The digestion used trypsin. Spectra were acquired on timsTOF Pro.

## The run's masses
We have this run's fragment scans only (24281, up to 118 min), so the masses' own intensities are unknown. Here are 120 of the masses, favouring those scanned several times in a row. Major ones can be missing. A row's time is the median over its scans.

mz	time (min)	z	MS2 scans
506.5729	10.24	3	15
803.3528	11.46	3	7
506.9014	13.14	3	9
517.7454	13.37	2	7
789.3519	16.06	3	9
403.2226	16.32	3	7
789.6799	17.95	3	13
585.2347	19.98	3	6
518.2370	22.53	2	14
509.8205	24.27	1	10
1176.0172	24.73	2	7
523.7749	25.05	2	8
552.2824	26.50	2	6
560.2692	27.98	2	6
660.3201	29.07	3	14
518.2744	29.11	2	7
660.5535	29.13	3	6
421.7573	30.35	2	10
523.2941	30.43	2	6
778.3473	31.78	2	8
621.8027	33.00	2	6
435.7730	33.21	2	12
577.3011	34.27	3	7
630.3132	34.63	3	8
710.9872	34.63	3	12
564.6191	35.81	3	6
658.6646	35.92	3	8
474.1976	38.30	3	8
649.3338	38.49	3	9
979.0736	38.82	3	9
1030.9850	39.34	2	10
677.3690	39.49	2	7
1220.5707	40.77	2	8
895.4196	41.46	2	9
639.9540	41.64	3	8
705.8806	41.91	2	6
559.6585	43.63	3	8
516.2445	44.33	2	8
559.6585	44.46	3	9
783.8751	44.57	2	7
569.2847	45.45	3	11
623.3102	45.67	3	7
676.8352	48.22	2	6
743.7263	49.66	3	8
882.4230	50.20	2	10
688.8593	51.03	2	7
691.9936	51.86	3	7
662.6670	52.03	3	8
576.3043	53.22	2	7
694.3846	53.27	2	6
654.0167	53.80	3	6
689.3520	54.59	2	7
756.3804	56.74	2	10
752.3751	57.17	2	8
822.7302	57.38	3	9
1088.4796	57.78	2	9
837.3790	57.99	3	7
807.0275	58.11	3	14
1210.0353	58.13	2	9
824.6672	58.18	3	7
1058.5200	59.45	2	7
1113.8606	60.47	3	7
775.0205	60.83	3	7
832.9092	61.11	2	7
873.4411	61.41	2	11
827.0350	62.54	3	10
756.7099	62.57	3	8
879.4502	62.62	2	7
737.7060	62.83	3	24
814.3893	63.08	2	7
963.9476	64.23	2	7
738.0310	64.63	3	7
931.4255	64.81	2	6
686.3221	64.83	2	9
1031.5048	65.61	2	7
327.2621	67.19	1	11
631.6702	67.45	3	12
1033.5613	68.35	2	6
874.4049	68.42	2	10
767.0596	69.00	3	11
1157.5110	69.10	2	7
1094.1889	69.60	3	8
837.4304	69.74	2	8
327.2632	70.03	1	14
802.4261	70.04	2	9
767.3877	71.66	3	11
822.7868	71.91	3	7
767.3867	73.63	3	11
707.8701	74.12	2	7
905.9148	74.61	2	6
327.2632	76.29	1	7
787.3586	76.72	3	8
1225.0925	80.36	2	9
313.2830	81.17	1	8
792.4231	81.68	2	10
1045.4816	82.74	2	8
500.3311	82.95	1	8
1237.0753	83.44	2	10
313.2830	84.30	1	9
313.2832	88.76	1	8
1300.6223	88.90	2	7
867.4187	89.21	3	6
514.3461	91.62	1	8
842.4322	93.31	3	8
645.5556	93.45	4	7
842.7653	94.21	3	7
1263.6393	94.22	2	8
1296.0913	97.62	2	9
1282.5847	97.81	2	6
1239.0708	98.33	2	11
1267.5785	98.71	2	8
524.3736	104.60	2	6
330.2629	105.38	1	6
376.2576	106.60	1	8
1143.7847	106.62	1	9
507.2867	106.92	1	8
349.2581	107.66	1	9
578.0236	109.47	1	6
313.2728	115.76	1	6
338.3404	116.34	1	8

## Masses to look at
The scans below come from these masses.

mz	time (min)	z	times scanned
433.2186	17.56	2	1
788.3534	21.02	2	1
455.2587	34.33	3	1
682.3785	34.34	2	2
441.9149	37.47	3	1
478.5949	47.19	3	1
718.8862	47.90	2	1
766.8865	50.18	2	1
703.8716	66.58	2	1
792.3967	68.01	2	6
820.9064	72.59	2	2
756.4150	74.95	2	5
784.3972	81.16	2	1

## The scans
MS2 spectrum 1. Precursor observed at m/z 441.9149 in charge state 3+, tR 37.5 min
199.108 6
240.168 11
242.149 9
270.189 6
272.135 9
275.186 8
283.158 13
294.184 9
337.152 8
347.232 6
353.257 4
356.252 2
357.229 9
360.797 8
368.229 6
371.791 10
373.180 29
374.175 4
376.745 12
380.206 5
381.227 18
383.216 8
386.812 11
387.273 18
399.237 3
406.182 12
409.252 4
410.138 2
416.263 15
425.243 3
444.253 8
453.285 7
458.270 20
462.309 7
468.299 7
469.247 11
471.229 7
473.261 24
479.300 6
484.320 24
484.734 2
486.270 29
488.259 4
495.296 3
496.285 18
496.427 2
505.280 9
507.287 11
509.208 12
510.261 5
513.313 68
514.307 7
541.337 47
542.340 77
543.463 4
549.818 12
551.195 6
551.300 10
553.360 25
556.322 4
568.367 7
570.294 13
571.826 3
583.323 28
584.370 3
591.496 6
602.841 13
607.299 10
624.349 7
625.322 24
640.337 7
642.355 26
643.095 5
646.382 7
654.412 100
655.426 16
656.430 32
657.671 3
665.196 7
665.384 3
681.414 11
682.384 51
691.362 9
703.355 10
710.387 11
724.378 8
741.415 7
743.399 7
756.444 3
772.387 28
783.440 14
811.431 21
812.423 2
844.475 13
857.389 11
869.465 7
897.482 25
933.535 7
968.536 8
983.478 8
Fragment matches: y3 +QLR at 416.263, y4 +P at 513.313, y5 +E at 642.355, y6 +V at 741.415, b3 +TDR at 373.180, b4 +L at 486.270, b5 +P at 583.323, b6 +V at 682.384, b7 +E at 811.431, y3-NH3 at 399.237, y4-NH3 at 496.285, y5-H2O at 624.349, y5-NH3 at 625.322, y8-H2O at 933.535, y10-H2O^2+ at 602.841, b4-NH3 at 469.247, b5-H2O^2+ at 283.158, b9-NH3^2+ at 510.261, a4 at 458.270
Proposed peptide: TDRLPVEPQLR (prob. 99%)

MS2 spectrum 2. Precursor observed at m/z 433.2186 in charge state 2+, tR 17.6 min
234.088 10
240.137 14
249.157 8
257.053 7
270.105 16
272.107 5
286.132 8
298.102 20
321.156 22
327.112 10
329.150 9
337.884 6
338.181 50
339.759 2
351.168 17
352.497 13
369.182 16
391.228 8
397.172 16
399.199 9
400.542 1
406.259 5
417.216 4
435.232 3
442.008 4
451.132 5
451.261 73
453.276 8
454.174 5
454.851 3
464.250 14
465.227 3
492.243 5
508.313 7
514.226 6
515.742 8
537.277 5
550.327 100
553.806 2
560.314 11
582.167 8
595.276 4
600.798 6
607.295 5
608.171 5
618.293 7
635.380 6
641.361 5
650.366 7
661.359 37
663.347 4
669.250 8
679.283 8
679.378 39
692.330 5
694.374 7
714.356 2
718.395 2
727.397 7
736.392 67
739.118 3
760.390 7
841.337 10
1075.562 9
Fragment matches: y2 +YR at 338.181, y3 +I at 451.261, y4 +V at 550.327, y5 +E at 679.378, y6 +G at 736.392, y2-NH3 at 321.156, y5-H2O at 661.359, y6-H2O at 718.395, b3-H2O at 298.102, b4-H2O at 397.172
Proposed peptide: EGEVIYR (prob. 99%)

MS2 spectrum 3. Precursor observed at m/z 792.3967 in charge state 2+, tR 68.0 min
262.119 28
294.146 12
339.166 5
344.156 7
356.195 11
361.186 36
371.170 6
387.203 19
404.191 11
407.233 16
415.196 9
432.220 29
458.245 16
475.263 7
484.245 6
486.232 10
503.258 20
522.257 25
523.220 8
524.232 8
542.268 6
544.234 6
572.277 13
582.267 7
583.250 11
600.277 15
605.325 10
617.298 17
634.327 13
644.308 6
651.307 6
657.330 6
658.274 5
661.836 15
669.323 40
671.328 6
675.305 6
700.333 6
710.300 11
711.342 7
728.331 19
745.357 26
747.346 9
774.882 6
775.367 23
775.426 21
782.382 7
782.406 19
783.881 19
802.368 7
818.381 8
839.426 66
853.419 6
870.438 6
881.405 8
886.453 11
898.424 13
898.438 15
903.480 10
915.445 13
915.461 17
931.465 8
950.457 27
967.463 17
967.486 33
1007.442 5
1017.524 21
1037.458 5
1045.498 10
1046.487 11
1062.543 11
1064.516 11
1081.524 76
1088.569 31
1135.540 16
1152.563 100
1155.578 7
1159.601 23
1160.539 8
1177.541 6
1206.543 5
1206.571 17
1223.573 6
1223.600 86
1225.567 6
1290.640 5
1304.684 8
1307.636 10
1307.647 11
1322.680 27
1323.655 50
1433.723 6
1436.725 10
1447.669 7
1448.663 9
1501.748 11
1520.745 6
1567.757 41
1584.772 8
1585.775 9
Fragment matches: y2 +M[Oxidation]K at 294.146, y3 +L at 407.233, y4 +D at 522.257, y5 +F at 669.323, y6 +L at 782.406, y7 +G at 839.426, y8 +Q at 967.486, y8^2+ at 484.245, y9 +N at 1081.524, y10 +A at 1152.563, y11 +A at 1223.600, y12 +V at 1322.680, y12^2+ at 661.836, y13 +N at 1436.725, b2 +FN at 262.119, b3 +V at 361.186, b4 +A at 432.220, b5 +A at 503.258, b6 +N at 617.298, b7 +Q at 745.357, b8 +G at 802.368, b9 +L at 915.461, b10 +F at 1062.543, b11 +D at 1177.541, b12 +L at 1290.640, y5-CH4SO at 605.325, y5-H2O at 651.307, y7-CH4SO at 775.426, y8-NH3 at 950.457, y9-CH4SO at 1017.524, y10-CH4SO at 1088.569, y10-NH3 at 1135.540, y11-CH4SO at 1159.601, y11-NH3 at 1206.571, b3-NH3 at 344.156, b4-NH3 at 415.196, b5-NH3 at 486.232, b6-NH3 at 600.277, b7-NH3 at 728.331, b9-NH3 at 898.438, b10-NH3 at 1045.498, b11-NH3 at 1160.539, a5 at 475.263, parent-NH3^2+ at 783.881, internal FDLM[Oxidation] at 523.220
Proposed peptide: FNVAANQGLFDLM[Oxidation]K (prob. 99%)

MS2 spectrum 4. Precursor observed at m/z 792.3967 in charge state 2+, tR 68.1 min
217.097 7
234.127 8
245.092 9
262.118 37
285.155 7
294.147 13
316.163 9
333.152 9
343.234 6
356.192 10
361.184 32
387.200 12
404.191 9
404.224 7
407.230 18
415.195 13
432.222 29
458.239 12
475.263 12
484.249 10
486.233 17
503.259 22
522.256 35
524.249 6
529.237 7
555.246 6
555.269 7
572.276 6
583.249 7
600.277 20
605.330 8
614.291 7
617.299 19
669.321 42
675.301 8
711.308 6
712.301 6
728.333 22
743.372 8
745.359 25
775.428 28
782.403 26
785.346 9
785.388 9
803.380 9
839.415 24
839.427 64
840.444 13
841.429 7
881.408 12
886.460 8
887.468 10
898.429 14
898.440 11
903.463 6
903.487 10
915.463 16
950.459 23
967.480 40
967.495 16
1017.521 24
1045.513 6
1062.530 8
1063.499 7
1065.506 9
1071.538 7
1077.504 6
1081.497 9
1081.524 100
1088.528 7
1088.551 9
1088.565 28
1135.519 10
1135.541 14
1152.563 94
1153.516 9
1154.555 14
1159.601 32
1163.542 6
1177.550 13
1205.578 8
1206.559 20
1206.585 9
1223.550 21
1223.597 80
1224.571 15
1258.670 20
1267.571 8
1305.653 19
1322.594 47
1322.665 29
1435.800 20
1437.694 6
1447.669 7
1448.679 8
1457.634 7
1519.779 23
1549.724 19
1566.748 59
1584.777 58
The same precursor as scan 3 and at about the same time. Shared peaks include that scan's y6, y7, y8, y8^2+, y9, y10, y11 and y12.
Fragment matches: y2 +M[Oxidation]K at 294.147, y3 +L at 407.230, y4 +D at 522.256, y5 +F at 669.321, y6 +L at 782.403, y7 +G at 839.427, y8 +Q at 967.495, y8^2+ at 484.249, y9 +N at 1081.524, y10 +A at 1152.563, y11 +A at 1223.597, y12 +V at 1322.665, b2 +FN at 262.118, b3 +V at 361.184, b4 +A at 432.222, b5 +A at 503.259, b6 +N at 617.299, b7 +Q at 745.359, b9 +GL at 915.463, b10 +F at 1062.530, b11 +D at 1177.550, b13 +LM[Oxidation] at 1437.694, y3-CH4SO at 343.234, y5-CH4SO at 605.330, y7-CH4SO at 775.428, y8-CH4SO at 903.487, y8-NH3 at 950.459, y10-CH4SO at 1088.565, y10-NH3 at 1135.541, y11-CH4SO at 1159.601, y11-H2O at 1205.578, y11-NH3 at 1206.585, y12-CH4SO at 1258.670, y12-NH3 at 1305.653, b2-NH3 at 245.092, b4-NH3 at 415.195, b5-NH3 at 486.233, b6-NH3 at 600.277, b7-NH3 at 728.333, b8-NH3 at 785.346, b9-NH3 at 898.440, b10-NH3 at 1045.513, a4 at 404.224, a5 at 475.263, a9 at 887.468, internal NVA at 285.155, internal NVAA at 356.192
Proposed peptide: FNVAANQGLFDLM[Oxidation]K (prob. 99%)

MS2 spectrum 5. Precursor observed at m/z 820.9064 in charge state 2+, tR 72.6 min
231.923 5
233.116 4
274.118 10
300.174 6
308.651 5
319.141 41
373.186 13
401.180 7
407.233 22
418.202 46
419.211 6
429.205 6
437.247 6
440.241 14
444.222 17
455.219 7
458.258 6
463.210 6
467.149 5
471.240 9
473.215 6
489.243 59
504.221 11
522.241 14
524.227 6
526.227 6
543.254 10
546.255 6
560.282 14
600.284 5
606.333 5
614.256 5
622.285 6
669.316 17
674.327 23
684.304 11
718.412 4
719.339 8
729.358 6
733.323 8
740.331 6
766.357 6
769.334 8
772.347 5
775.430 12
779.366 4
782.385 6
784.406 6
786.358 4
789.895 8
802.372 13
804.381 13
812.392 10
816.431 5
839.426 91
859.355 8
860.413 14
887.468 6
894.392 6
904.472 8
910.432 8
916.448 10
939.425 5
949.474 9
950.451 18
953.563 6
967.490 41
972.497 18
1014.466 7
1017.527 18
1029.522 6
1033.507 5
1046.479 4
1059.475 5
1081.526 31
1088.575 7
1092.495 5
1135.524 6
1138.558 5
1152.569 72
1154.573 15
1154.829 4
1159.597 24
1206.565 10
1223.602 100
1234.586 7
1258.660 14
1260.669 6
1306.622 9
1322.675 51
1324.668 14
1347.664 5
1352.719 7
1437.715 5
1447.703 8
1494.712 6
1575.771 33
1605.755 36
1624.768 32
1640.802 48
Compared with scan 3, this peptide measures about 57.02 Da heavier. Shared peaks include scan 3's y3, y5, y7, y8, y9, y10, y11 and y12. Moved by the same mass: scan 3's b2 to 319.141, b3 to 418.202, b4 to 489.243, b5 to 560.282, b6 to 674.327.
Fragment matches: y3 +LM[Oxidation]K at 407.233, y5 +FD at 669.316, y7 +GL at 839.426, y8 +Q at 967.490, y9 +N at 1081.526, y10 +A at 1152.569, y11 +A at 1223.602, y12 +V at 1322.675, b2 +[Carbamidomethyl]-FN at 319.141, b3 +V at 418.202, b4 +A at 489.243, b5 +A at 560.282, b6 +N at 674.327, b7 +Q at 802.372, b9 +GL at 972.497, b11 +FD at 1234.586, b12 +L at 1347.664, b13 +M[Oxidation] at 1494.712, y4-CH4SO at 458.258, y6-CH4SO at 718.412, y7-CH4SO at 775.430, y8-H2O at 949.474, y8-NH3 at 950.451, y10-CH4SO at 1088.575, y10-NH3 at 1135.524, y11-NH3 at 1206.565, b3-NH3 at 401.180, b4-H2O at 471.240, b5-NH3 at 543.254, parent-NH3^2+ at 812.392, parent at 1640.802
Proposed peptide: [Carbamidomethyl]-FNVAANQGLFDLM[Oxidation]K (prob. 70%)

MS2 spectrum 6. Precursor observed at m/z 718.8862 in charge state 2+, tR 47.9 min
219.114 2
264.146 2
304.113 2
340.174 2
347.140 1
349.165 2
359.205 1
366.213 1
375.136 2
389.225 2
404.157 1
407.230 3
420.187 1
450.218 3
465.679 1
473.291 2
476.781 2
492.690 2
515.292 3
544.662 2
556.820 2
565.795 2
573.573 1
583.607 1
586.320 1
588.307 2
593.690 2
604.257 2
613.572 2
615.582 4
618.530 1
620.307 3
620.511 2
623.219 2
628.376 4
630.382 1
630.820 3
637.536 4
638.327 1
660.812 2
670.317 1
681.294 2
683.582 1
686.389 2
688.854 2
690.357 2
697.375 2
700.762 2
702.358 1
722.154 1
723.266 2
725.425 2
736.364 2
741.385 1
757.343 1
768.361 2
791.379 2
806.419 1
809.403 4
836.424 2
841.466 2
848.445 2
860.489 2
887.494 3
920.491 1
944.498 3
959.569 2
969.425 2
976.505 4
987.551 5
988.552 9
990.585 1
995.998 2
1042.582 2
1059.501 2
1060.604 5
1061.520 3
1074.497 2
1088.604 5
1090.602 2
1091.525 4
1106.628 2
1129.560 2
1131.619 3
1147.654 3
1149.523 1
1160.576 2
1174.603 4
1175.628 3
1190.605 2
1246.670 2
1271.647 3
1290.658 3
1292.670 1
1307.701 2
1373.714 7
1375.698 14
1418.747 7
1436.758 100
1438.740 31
Fragment matches: y3 +SDK at 349.165, y4 +T at 450.218, y7 +PYV at 809.403, b5 at 515.292, b6 +I at 628.376, b7 +P at 725.425, b9 +YV at 987.551, b10 +T at 1088.604, b11 +S at 1175.628, b12 +D at 1290.658, y7-H2O at 791.379, a10 at 1060.604, parent at 1436.758
Proposed peptide: SASIRIPYVTSDK (prob. 90%)

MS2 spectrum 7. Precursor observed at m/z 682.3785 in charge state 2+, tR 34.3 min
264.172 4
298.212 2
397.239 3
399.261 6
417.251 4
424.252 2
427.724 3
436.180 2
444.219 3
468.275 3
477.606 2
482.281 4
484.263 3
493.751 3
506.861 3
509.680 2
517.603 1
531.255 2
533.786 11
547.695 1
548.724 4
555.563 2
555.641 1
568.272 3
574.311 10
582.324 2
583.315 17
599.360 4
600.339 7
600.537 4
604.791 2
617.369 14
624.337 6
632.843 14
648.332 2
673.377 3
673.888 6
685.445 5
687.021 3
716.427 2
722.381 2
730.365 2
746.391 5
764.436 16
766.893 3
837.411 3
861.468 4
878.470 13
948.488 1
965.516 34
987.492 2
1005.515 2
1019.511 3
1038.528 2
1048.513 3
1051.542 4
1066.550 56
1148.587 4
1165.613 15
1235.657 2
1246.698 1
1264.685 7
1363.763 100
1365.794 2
Fragment matches: y4 at 417.251, y6 +SL at 617.369, y7 +F at 764.436, y8 +N at 878.470, y9 +S at 965.516, y10 +T at 1066.550, y10^2+ at 533.786, y11 +V at 1165.613, y11^2+ at 583.315, y12 +V at 1264.685, y12^2+ at 632.843, b3 +VVV at 298.212, b4 +T at 399.261, b6 +SN at 600.339, y6-H2O at 599.360, y8-NH3 at 861.468, y9-NH3 at 948.488, y11-NH3 at 1148.587, y11-H2O^2+ at 574.311, y12-H2O at 1246.698, y12-NH3^2+ at 624.337, b5-H2O at 468.275, b6-H2O at 582.324, b7-NH3 at 730.365, parent-H2O^2+ at 673.377, parent-NH3^2+ at 673.888, parent at 1363.763, internal SNFS at 436.180
Proposed peptide: VVVTSNFSLRGGK (prob. 99%)

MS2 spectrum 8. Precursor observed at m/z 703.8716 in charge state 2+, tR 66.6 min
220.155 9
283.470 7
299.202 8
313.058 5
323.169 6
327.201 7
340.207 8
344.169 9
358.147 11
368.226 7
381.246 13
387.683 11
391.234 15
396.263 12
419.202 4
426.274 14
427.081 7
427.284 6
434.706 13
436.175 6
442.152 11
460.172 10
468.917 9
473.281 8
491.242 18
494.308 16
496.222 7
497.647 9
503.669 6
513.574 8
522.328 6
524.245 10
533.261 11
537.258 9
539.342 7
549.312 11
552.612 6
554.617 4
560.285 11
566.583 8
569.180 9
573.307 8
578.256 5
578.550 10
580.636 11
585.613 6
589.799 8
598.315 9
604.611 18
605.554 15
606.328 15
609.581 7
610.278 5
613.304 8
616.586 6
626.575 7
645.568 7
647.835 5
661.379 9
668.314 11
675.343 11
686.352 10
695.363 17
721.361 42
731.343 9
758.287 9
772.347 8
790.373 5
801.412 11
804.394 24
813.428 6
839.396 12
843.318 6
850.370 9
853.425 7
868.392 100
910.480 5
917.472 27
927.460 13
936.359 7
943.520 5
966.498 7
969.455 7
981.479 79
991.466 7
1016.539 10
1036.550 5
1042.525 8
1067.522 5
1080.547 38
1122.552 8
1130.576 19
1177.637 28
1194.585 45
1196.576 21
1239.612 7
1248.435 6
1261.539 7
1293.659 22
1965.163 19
Fragment matches: y4 at 549.312, y5 +G at 606.328, y6 +N[Deamidated] at 721.361, y7 +M[Oxidation] at 868.392, y7^2+ at 434.706, y8 +I at 981.479, y8^2+ at 491.242, y9 +V at 1080.547, y10 +N at 1194.585, y11 +V at 1293.659, b3 +LVN at 327.201, b4 +V at 426.274, b7 +IM[Oxidation]N[Deamidated] at 801.412, y3-NH3 at 419.202, y7-CH4SO at 804.394, b5-NH3 at 522.328, a3 at 299.202, parent-NH3^2+ at 695.363
Proposed peptide: LVNVIM[Oxidation]N[Deamidated]GINFR (prob. 99%)

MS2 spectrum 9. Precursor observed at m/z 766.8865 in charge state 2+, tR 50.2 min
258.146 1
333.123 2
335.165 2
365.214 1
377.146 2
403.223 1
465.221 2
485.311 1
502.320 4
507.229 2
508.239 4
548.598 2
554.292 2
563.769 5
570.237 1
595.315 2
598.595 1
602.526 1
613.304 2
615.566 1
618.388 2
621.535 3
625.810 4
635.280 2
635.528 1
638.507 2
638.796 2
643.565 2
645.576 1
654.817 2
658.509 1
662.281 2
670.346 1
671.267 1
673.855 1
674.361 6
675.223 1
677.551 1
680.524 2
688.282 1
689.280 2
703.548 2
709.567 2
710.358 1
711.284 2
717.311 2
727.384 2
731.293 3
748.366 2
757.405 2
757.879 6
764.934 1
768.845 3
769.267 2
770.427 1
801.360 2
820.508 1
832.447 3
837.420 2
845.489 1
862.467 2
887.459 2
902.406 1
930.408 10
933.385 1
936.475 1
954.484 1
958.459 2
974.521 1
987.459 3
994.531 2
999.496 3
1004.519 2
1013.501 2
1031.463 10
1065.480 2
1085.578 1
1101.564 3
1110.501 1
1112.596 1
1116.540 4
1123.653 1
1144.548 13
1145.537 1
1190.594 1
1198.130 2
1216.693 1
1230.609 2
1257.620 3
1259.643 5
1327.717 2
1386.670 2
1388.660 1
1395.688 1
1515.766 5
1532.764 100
Fragment matches: y4 at 502.320, y7 +LET at 845.489, y8 +E at 974.521, y10 +SE at 1190.594, y11^2+ +R at 673.855, b6 at 688.282, b7 +L at 801.360, b8 +E at 930.408, b9 +T at 1031.463, b10 +L at 1144.548, b11 +L at 1257.620, b12 +E at 1386.670, y2-H2O at 258.146, y9-H2O at 1085.578, b6-NH3 at 671.267, b9-H2O^2+ at 507.229, b10-H2O^2+ at 563.769, a10 at 1116.540, parent-H2O^2+ at 757.879, parent at 1532.764
Proposed peptide: ADRSEELETLLEK (prob. 99%)

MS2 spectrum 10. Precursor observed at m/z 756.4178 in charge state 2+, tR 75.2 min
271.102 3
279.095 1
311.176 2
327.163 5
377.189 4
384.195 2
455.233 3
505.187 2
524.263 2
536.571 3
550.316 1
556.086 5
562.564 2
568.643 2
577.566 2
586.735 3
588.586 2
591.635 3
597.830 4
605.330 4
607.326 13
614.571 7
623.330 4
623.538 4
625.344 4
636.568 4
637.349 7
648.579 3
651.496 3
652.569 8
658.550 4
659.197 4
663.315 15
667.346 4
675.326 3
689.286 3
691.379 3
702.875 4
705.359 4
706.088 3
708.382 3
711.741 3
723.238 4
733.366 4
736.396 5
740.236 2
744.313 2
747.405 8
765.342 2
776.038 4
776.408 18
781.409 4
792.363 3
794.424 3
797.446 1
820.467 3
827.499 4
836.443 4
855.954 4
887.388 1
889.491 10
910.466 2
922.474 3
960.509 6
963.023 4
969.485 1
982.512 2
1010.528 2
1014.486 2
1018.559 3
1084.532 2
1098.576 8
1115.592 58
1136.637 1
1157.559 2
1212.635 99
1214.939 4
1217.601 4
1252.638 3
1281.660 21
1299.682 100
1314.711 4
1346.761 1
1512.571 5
Fragment matches: y7 at 663.315, y8 +L at 776.408, y9 +I at 889.491, y10 +E at 1018.559, y11 +P at 1115.592, y12 +P at 1212.635, y13 +S at 1299.682, b6 at 623.330, y11-NH3 at 1098.576, y12-H2O^2+ at 597.830, y13-H2O at 1281.660, b6-H2O at 605.330, parent-H2O^2+ at 747.405, internal PPEIL at 550.316
Proposed peptide: LVSPPEILDAVSSGK (prob. 90%)

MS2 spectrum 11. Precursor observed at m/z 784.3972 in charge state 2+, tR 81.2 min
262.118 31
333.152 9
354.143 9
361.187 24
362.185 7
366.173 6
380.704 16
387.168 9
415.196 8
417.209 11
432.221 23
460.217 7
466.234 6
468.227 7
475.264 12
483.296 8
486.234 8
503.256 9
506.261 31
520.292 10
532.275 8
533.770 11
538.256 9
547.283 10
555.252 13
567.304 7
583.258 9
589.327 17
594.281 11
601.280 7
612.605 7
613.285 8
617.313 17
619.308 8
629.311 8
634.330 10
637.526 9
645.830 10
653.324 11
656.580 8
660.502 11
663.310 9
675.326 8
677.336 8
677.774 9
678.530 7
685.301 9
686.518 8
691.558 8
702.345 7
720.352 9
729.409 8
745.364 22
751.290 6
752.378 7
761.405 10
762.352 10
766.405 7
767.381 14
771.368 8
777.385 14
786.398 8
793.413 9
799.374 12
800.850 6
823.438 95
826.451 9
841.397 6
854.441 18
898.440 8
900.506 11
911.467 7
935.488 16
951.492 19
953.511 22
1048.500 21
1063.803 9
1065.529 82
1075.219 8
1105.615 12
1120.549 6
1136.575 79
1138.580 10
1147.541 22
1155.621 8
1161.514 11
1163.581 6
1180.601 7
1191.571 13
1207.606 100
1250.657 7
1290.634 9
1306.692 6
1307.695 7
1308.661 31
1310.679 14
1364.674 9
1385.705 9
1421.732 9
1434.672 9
Against scan 3, the neutral mass is about 16.00 Da lighter. The peaks in common include that scan's b2, b3, b4, b5, b6, b7 and b12. Moved by the same mass: that scan's y4 to 506.261, y5 to 653.324, y6 to 766.405, y7 to 823.438, y8 to 951.492.
Fragment matches: y4 at 506.261, y5 +F at 653.324, y6 +L at 766.405, y7 +G at 823.438, y8 +Q at 951.492, y9 +N at 1065.529, y10 +A at 1136.575, y11 +A at 1207.606, y12 +V at 1306.692, b2 +FN at 262.118, b3 +V at 361.187, b4 +A at 432.221, b5 +A at 503.256, b6 +N at 617.313, b7 +Q at 745.364, b12 at 1290.634, y9-NH3 at 1048.500, y13-NH3^2+ at 702.345, b4-NH3 at 415.196, b5-NH3 at 486.234, b9-NH3 at 898.440, a5 at 475.264, y12 M+1 at 1307.695
Proposed peptide: FNVAANQGLFDLMK (prob. 99%)

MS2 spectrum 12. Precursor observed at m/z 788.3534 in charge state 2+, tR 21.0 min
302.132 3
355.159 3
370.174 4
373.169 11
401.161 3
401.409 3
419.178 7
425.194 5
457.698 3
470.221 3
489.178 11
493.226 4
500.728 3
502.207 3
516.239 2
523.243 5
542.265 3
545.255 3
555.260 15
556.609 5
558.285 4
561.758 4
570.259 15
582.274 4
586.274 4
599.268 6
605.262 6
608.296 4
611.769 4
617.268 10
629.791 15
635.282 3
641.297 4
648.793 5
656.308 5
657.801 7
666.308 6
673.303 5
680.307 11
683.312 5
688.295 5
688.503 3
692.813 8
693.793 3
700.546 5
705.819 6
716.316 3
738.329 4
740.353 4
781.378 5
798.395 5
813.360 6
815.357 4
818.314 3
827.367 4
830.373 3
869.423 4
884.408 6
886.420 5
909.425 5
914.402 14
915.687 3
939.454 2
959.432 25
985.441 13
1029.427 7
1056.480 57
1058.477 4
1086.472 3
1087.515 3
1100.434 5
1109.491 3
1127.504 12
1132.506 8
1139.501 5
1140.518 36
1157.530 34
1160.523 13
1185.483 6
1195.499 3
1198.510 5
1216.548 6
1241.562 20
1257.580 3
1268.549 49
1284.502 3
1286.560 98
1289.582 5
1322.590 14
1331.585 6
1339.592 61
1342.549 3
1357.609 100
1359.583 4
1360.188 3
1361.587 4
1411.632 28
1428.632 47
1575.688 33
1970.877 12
Fragment matches: y4 at 419.178, y10 at 959.432, y11 +K at 1087.515, y12 +E at 1216.548, y13^2+ +E at 673.303, b4 at 489.178, b5 +K at 617.268, b8 +PEA at 914.402, b8^2+ at 457.698, b9 +A at 985.441, b9^2+ at 493.226, b10 +A at 1056.480, b11 +T at 1157.530, b12 +E at 1286.560, b13 +A at 1357.609, b14 +A at 1428.632, y4-H2O at 401.161, y5-H2O at 502.207, b5-H2O at 599.268, b11-H2O at 1139.501, b11-NH3 at 1140.518, b11-H2O^2+ at 570.259, b12-H2O at 1268.549, b12-NH3^2+ at 635.282, b13-H2O at 1339.592, b14-NH3 at 1411.632, b14-H2O^2+ at 705.819, parent at 1575.688, internal ATE at 302.132, internal AATE at 373.169
Proposed peptide: TEEEKPEAAATEAAE (prob. 99%)

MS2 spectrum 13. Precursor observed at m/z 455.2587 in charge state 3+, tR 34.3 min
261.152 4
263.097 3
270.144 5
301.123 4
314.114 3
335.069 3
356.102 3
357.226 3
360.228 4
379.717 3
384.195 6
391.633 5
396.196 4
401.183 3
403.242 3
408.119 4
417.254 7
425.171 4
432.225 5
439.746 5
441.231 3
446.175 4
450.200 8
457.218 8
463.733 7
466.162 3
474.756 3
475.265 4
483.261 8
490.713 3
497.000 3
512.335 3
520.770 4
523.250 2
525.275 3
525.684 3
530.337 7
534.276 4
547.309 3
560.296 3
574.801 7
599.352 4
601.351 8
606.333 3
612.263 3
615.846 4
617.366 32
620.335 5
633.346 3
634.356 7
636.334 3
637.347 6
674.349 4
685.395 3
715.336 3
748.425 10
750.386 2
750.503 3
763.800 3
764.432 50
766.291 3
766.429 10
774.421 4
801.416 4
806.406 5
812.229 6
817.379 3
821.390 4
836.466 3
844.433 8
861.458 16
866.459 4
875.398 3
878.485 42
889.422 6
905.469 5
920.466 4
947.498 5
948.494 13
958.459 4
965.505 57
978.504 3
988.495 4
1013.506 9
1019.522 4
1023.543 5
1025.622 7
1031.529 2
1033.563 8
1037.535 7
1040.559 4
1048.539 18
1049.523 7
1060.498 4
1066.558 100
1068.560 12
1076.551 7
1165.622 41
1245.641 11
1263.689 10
Same neutral mass as scan 7, in a different charge state and at about the same time. Shared peaks include scan 7's y4, y6, y7, y8, y9, y10 and y11.
Fragment matches: y3 +GGK at 261.152, y4 +R at 417.254, y5 +L at 530.337, y6 +S at 617.366, y7 +F at 764.432, y8 +N at 878.485, y8^2+ at 439.746, y9 +S at 965.505, y9^2+ at 483.261, y10 +T at 1066.558, y11 +V at 1165.622, y6-H2O at 599.352, y8-NH3 at 861.458, y9-H2O at 947.498, y9-NH3 at 948.494, y9-NH3^2+ at 474.756, y10-H2O at 1048.539, y10-NH3 at 1049.523, y10-NH3^2+ at 525.275, y11-NH3^2+ at 574.801
Proposed peptide: VVVTSNFSLRGGK (prob. 99%)

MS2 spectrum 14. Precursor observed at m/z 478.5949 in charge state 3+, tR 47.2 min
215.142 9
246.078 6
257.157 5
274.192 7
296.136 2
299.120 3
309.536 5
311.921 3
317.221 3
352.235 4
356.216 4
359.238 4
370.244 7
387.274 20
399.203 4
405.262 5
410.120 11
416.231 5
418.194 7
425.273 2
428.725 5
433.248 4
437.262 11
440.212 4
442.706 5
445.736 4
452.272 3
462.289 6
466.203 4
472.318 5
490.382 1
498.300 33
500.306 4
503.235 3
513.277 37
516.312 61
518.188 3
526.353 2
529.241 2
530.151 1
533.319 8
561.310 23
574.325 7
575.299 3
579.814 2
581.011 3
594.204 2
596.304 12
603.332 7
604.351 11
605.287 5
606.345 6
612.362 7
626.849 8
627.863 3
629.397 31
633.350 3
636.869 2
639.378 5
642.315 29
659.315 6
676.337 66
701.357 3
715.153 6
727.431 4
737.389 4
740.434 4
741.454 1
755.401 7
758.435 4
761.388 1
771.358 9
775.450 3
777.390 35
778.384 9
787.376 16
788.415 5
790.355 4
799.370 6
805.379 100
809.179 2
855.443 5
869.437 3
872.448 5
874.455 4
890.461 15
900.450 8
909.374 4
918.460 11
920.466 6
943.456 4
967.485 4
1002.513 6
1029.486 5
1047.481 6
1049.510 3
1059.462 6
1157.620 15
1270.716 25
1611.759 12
Fragment matches: y4 at 516.312, y5 +L at 629.397, y6 +E at 758.435, b5 at 676.337, b6 +E at 805.379, b7 +L at 918.460, y2-NH3 at 257.157, y4-H2O at 498.300, y5-NH3 at 612.362, y6-H2O at 740.434, b5-NH3 at 659.315, b6-H2O at 787.376, b7-H2O at 900.450, internal ELI at 356.216, internal RLYQ at 561.310
Proposed peptide: DRLYQELIEVR (prob. 65%); DRLYQELEIVR (prob. 10%)

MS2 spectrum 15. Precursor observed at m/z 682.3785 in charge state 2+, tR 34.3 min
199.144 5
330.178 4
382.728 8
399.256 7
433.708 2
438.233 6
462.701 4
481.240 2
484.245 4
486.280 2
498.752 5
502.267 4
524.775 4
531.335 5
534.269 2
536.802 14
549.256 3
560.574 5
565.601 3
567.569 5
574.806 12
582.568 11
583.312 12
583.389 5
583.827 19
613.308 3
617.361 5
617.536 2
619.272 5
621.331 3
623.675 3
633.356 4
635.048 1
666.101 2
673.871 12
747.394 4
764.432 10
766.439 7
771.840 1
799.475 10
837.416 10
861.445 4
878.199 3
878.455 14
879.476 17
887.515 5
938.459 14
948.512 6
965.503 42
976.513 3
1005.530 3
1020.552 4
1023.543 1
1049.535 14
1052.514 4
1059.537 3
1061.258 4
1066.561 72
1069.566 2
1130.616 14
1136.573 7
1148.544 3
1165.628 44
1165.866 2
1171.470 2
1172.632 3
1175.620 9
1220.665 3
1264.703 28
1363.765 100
The same precursor as scan 7 and at about the same time. The peaks in common include scan 7's b4, y6, y7, y9, y10, y11, y11^2+ and y12.
Fragment matches: y6 at 617.361, y7 +F at 764.432, y7^2+ at 382.728, y9 +SN at 965.503, y10 +T at 1066.561, y11 +V at 1165.628, y11^2+ at 583.312, y12 +V at 1264.703, b2 +VV at 199.144, b4 +VT at 399.256, b5 +S at 486.280, b7 +NF at 747.394, y8-NH3 at 861.445, y10-NH3 at 1049.535, y10-H2O^2+ at 524.775, y11-NH3^2+ at 574.806, parent-NH3^2+ at 673.871
Proposed peptide: VVVTSNFSLRGGK (prob. 99%)

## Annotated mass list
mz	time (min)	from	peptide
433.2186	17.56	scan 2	EGEVIYR
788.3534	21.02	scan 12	TEEEKPEAAATEAAE
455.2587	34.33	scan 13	VVVTSNFSLRGGK
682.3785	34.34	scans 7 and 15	VVVTSNFSLRGGK
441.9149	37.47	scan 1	TDRLPVEPQLR
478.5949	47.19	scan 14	DRLYQELIEVR (uncertain)
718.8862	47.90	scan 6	SASIRIPYVTSDK
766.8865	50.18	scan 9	ADRSEELETLLEK
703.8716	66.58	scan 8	LVNVIM[Oxidation]N[Deamidated]GINFR
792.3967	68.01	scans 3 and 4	FNVAANQGLFDLM[Oxidation]K
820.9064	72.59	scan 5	[Carbamidomethyl]-FNVAANQGLFDLM[Oxidation]K (uncertain)
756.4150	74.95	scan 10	LVSPPEILDAVSSGK
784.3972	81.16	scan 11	FNVAANQGLFDLMK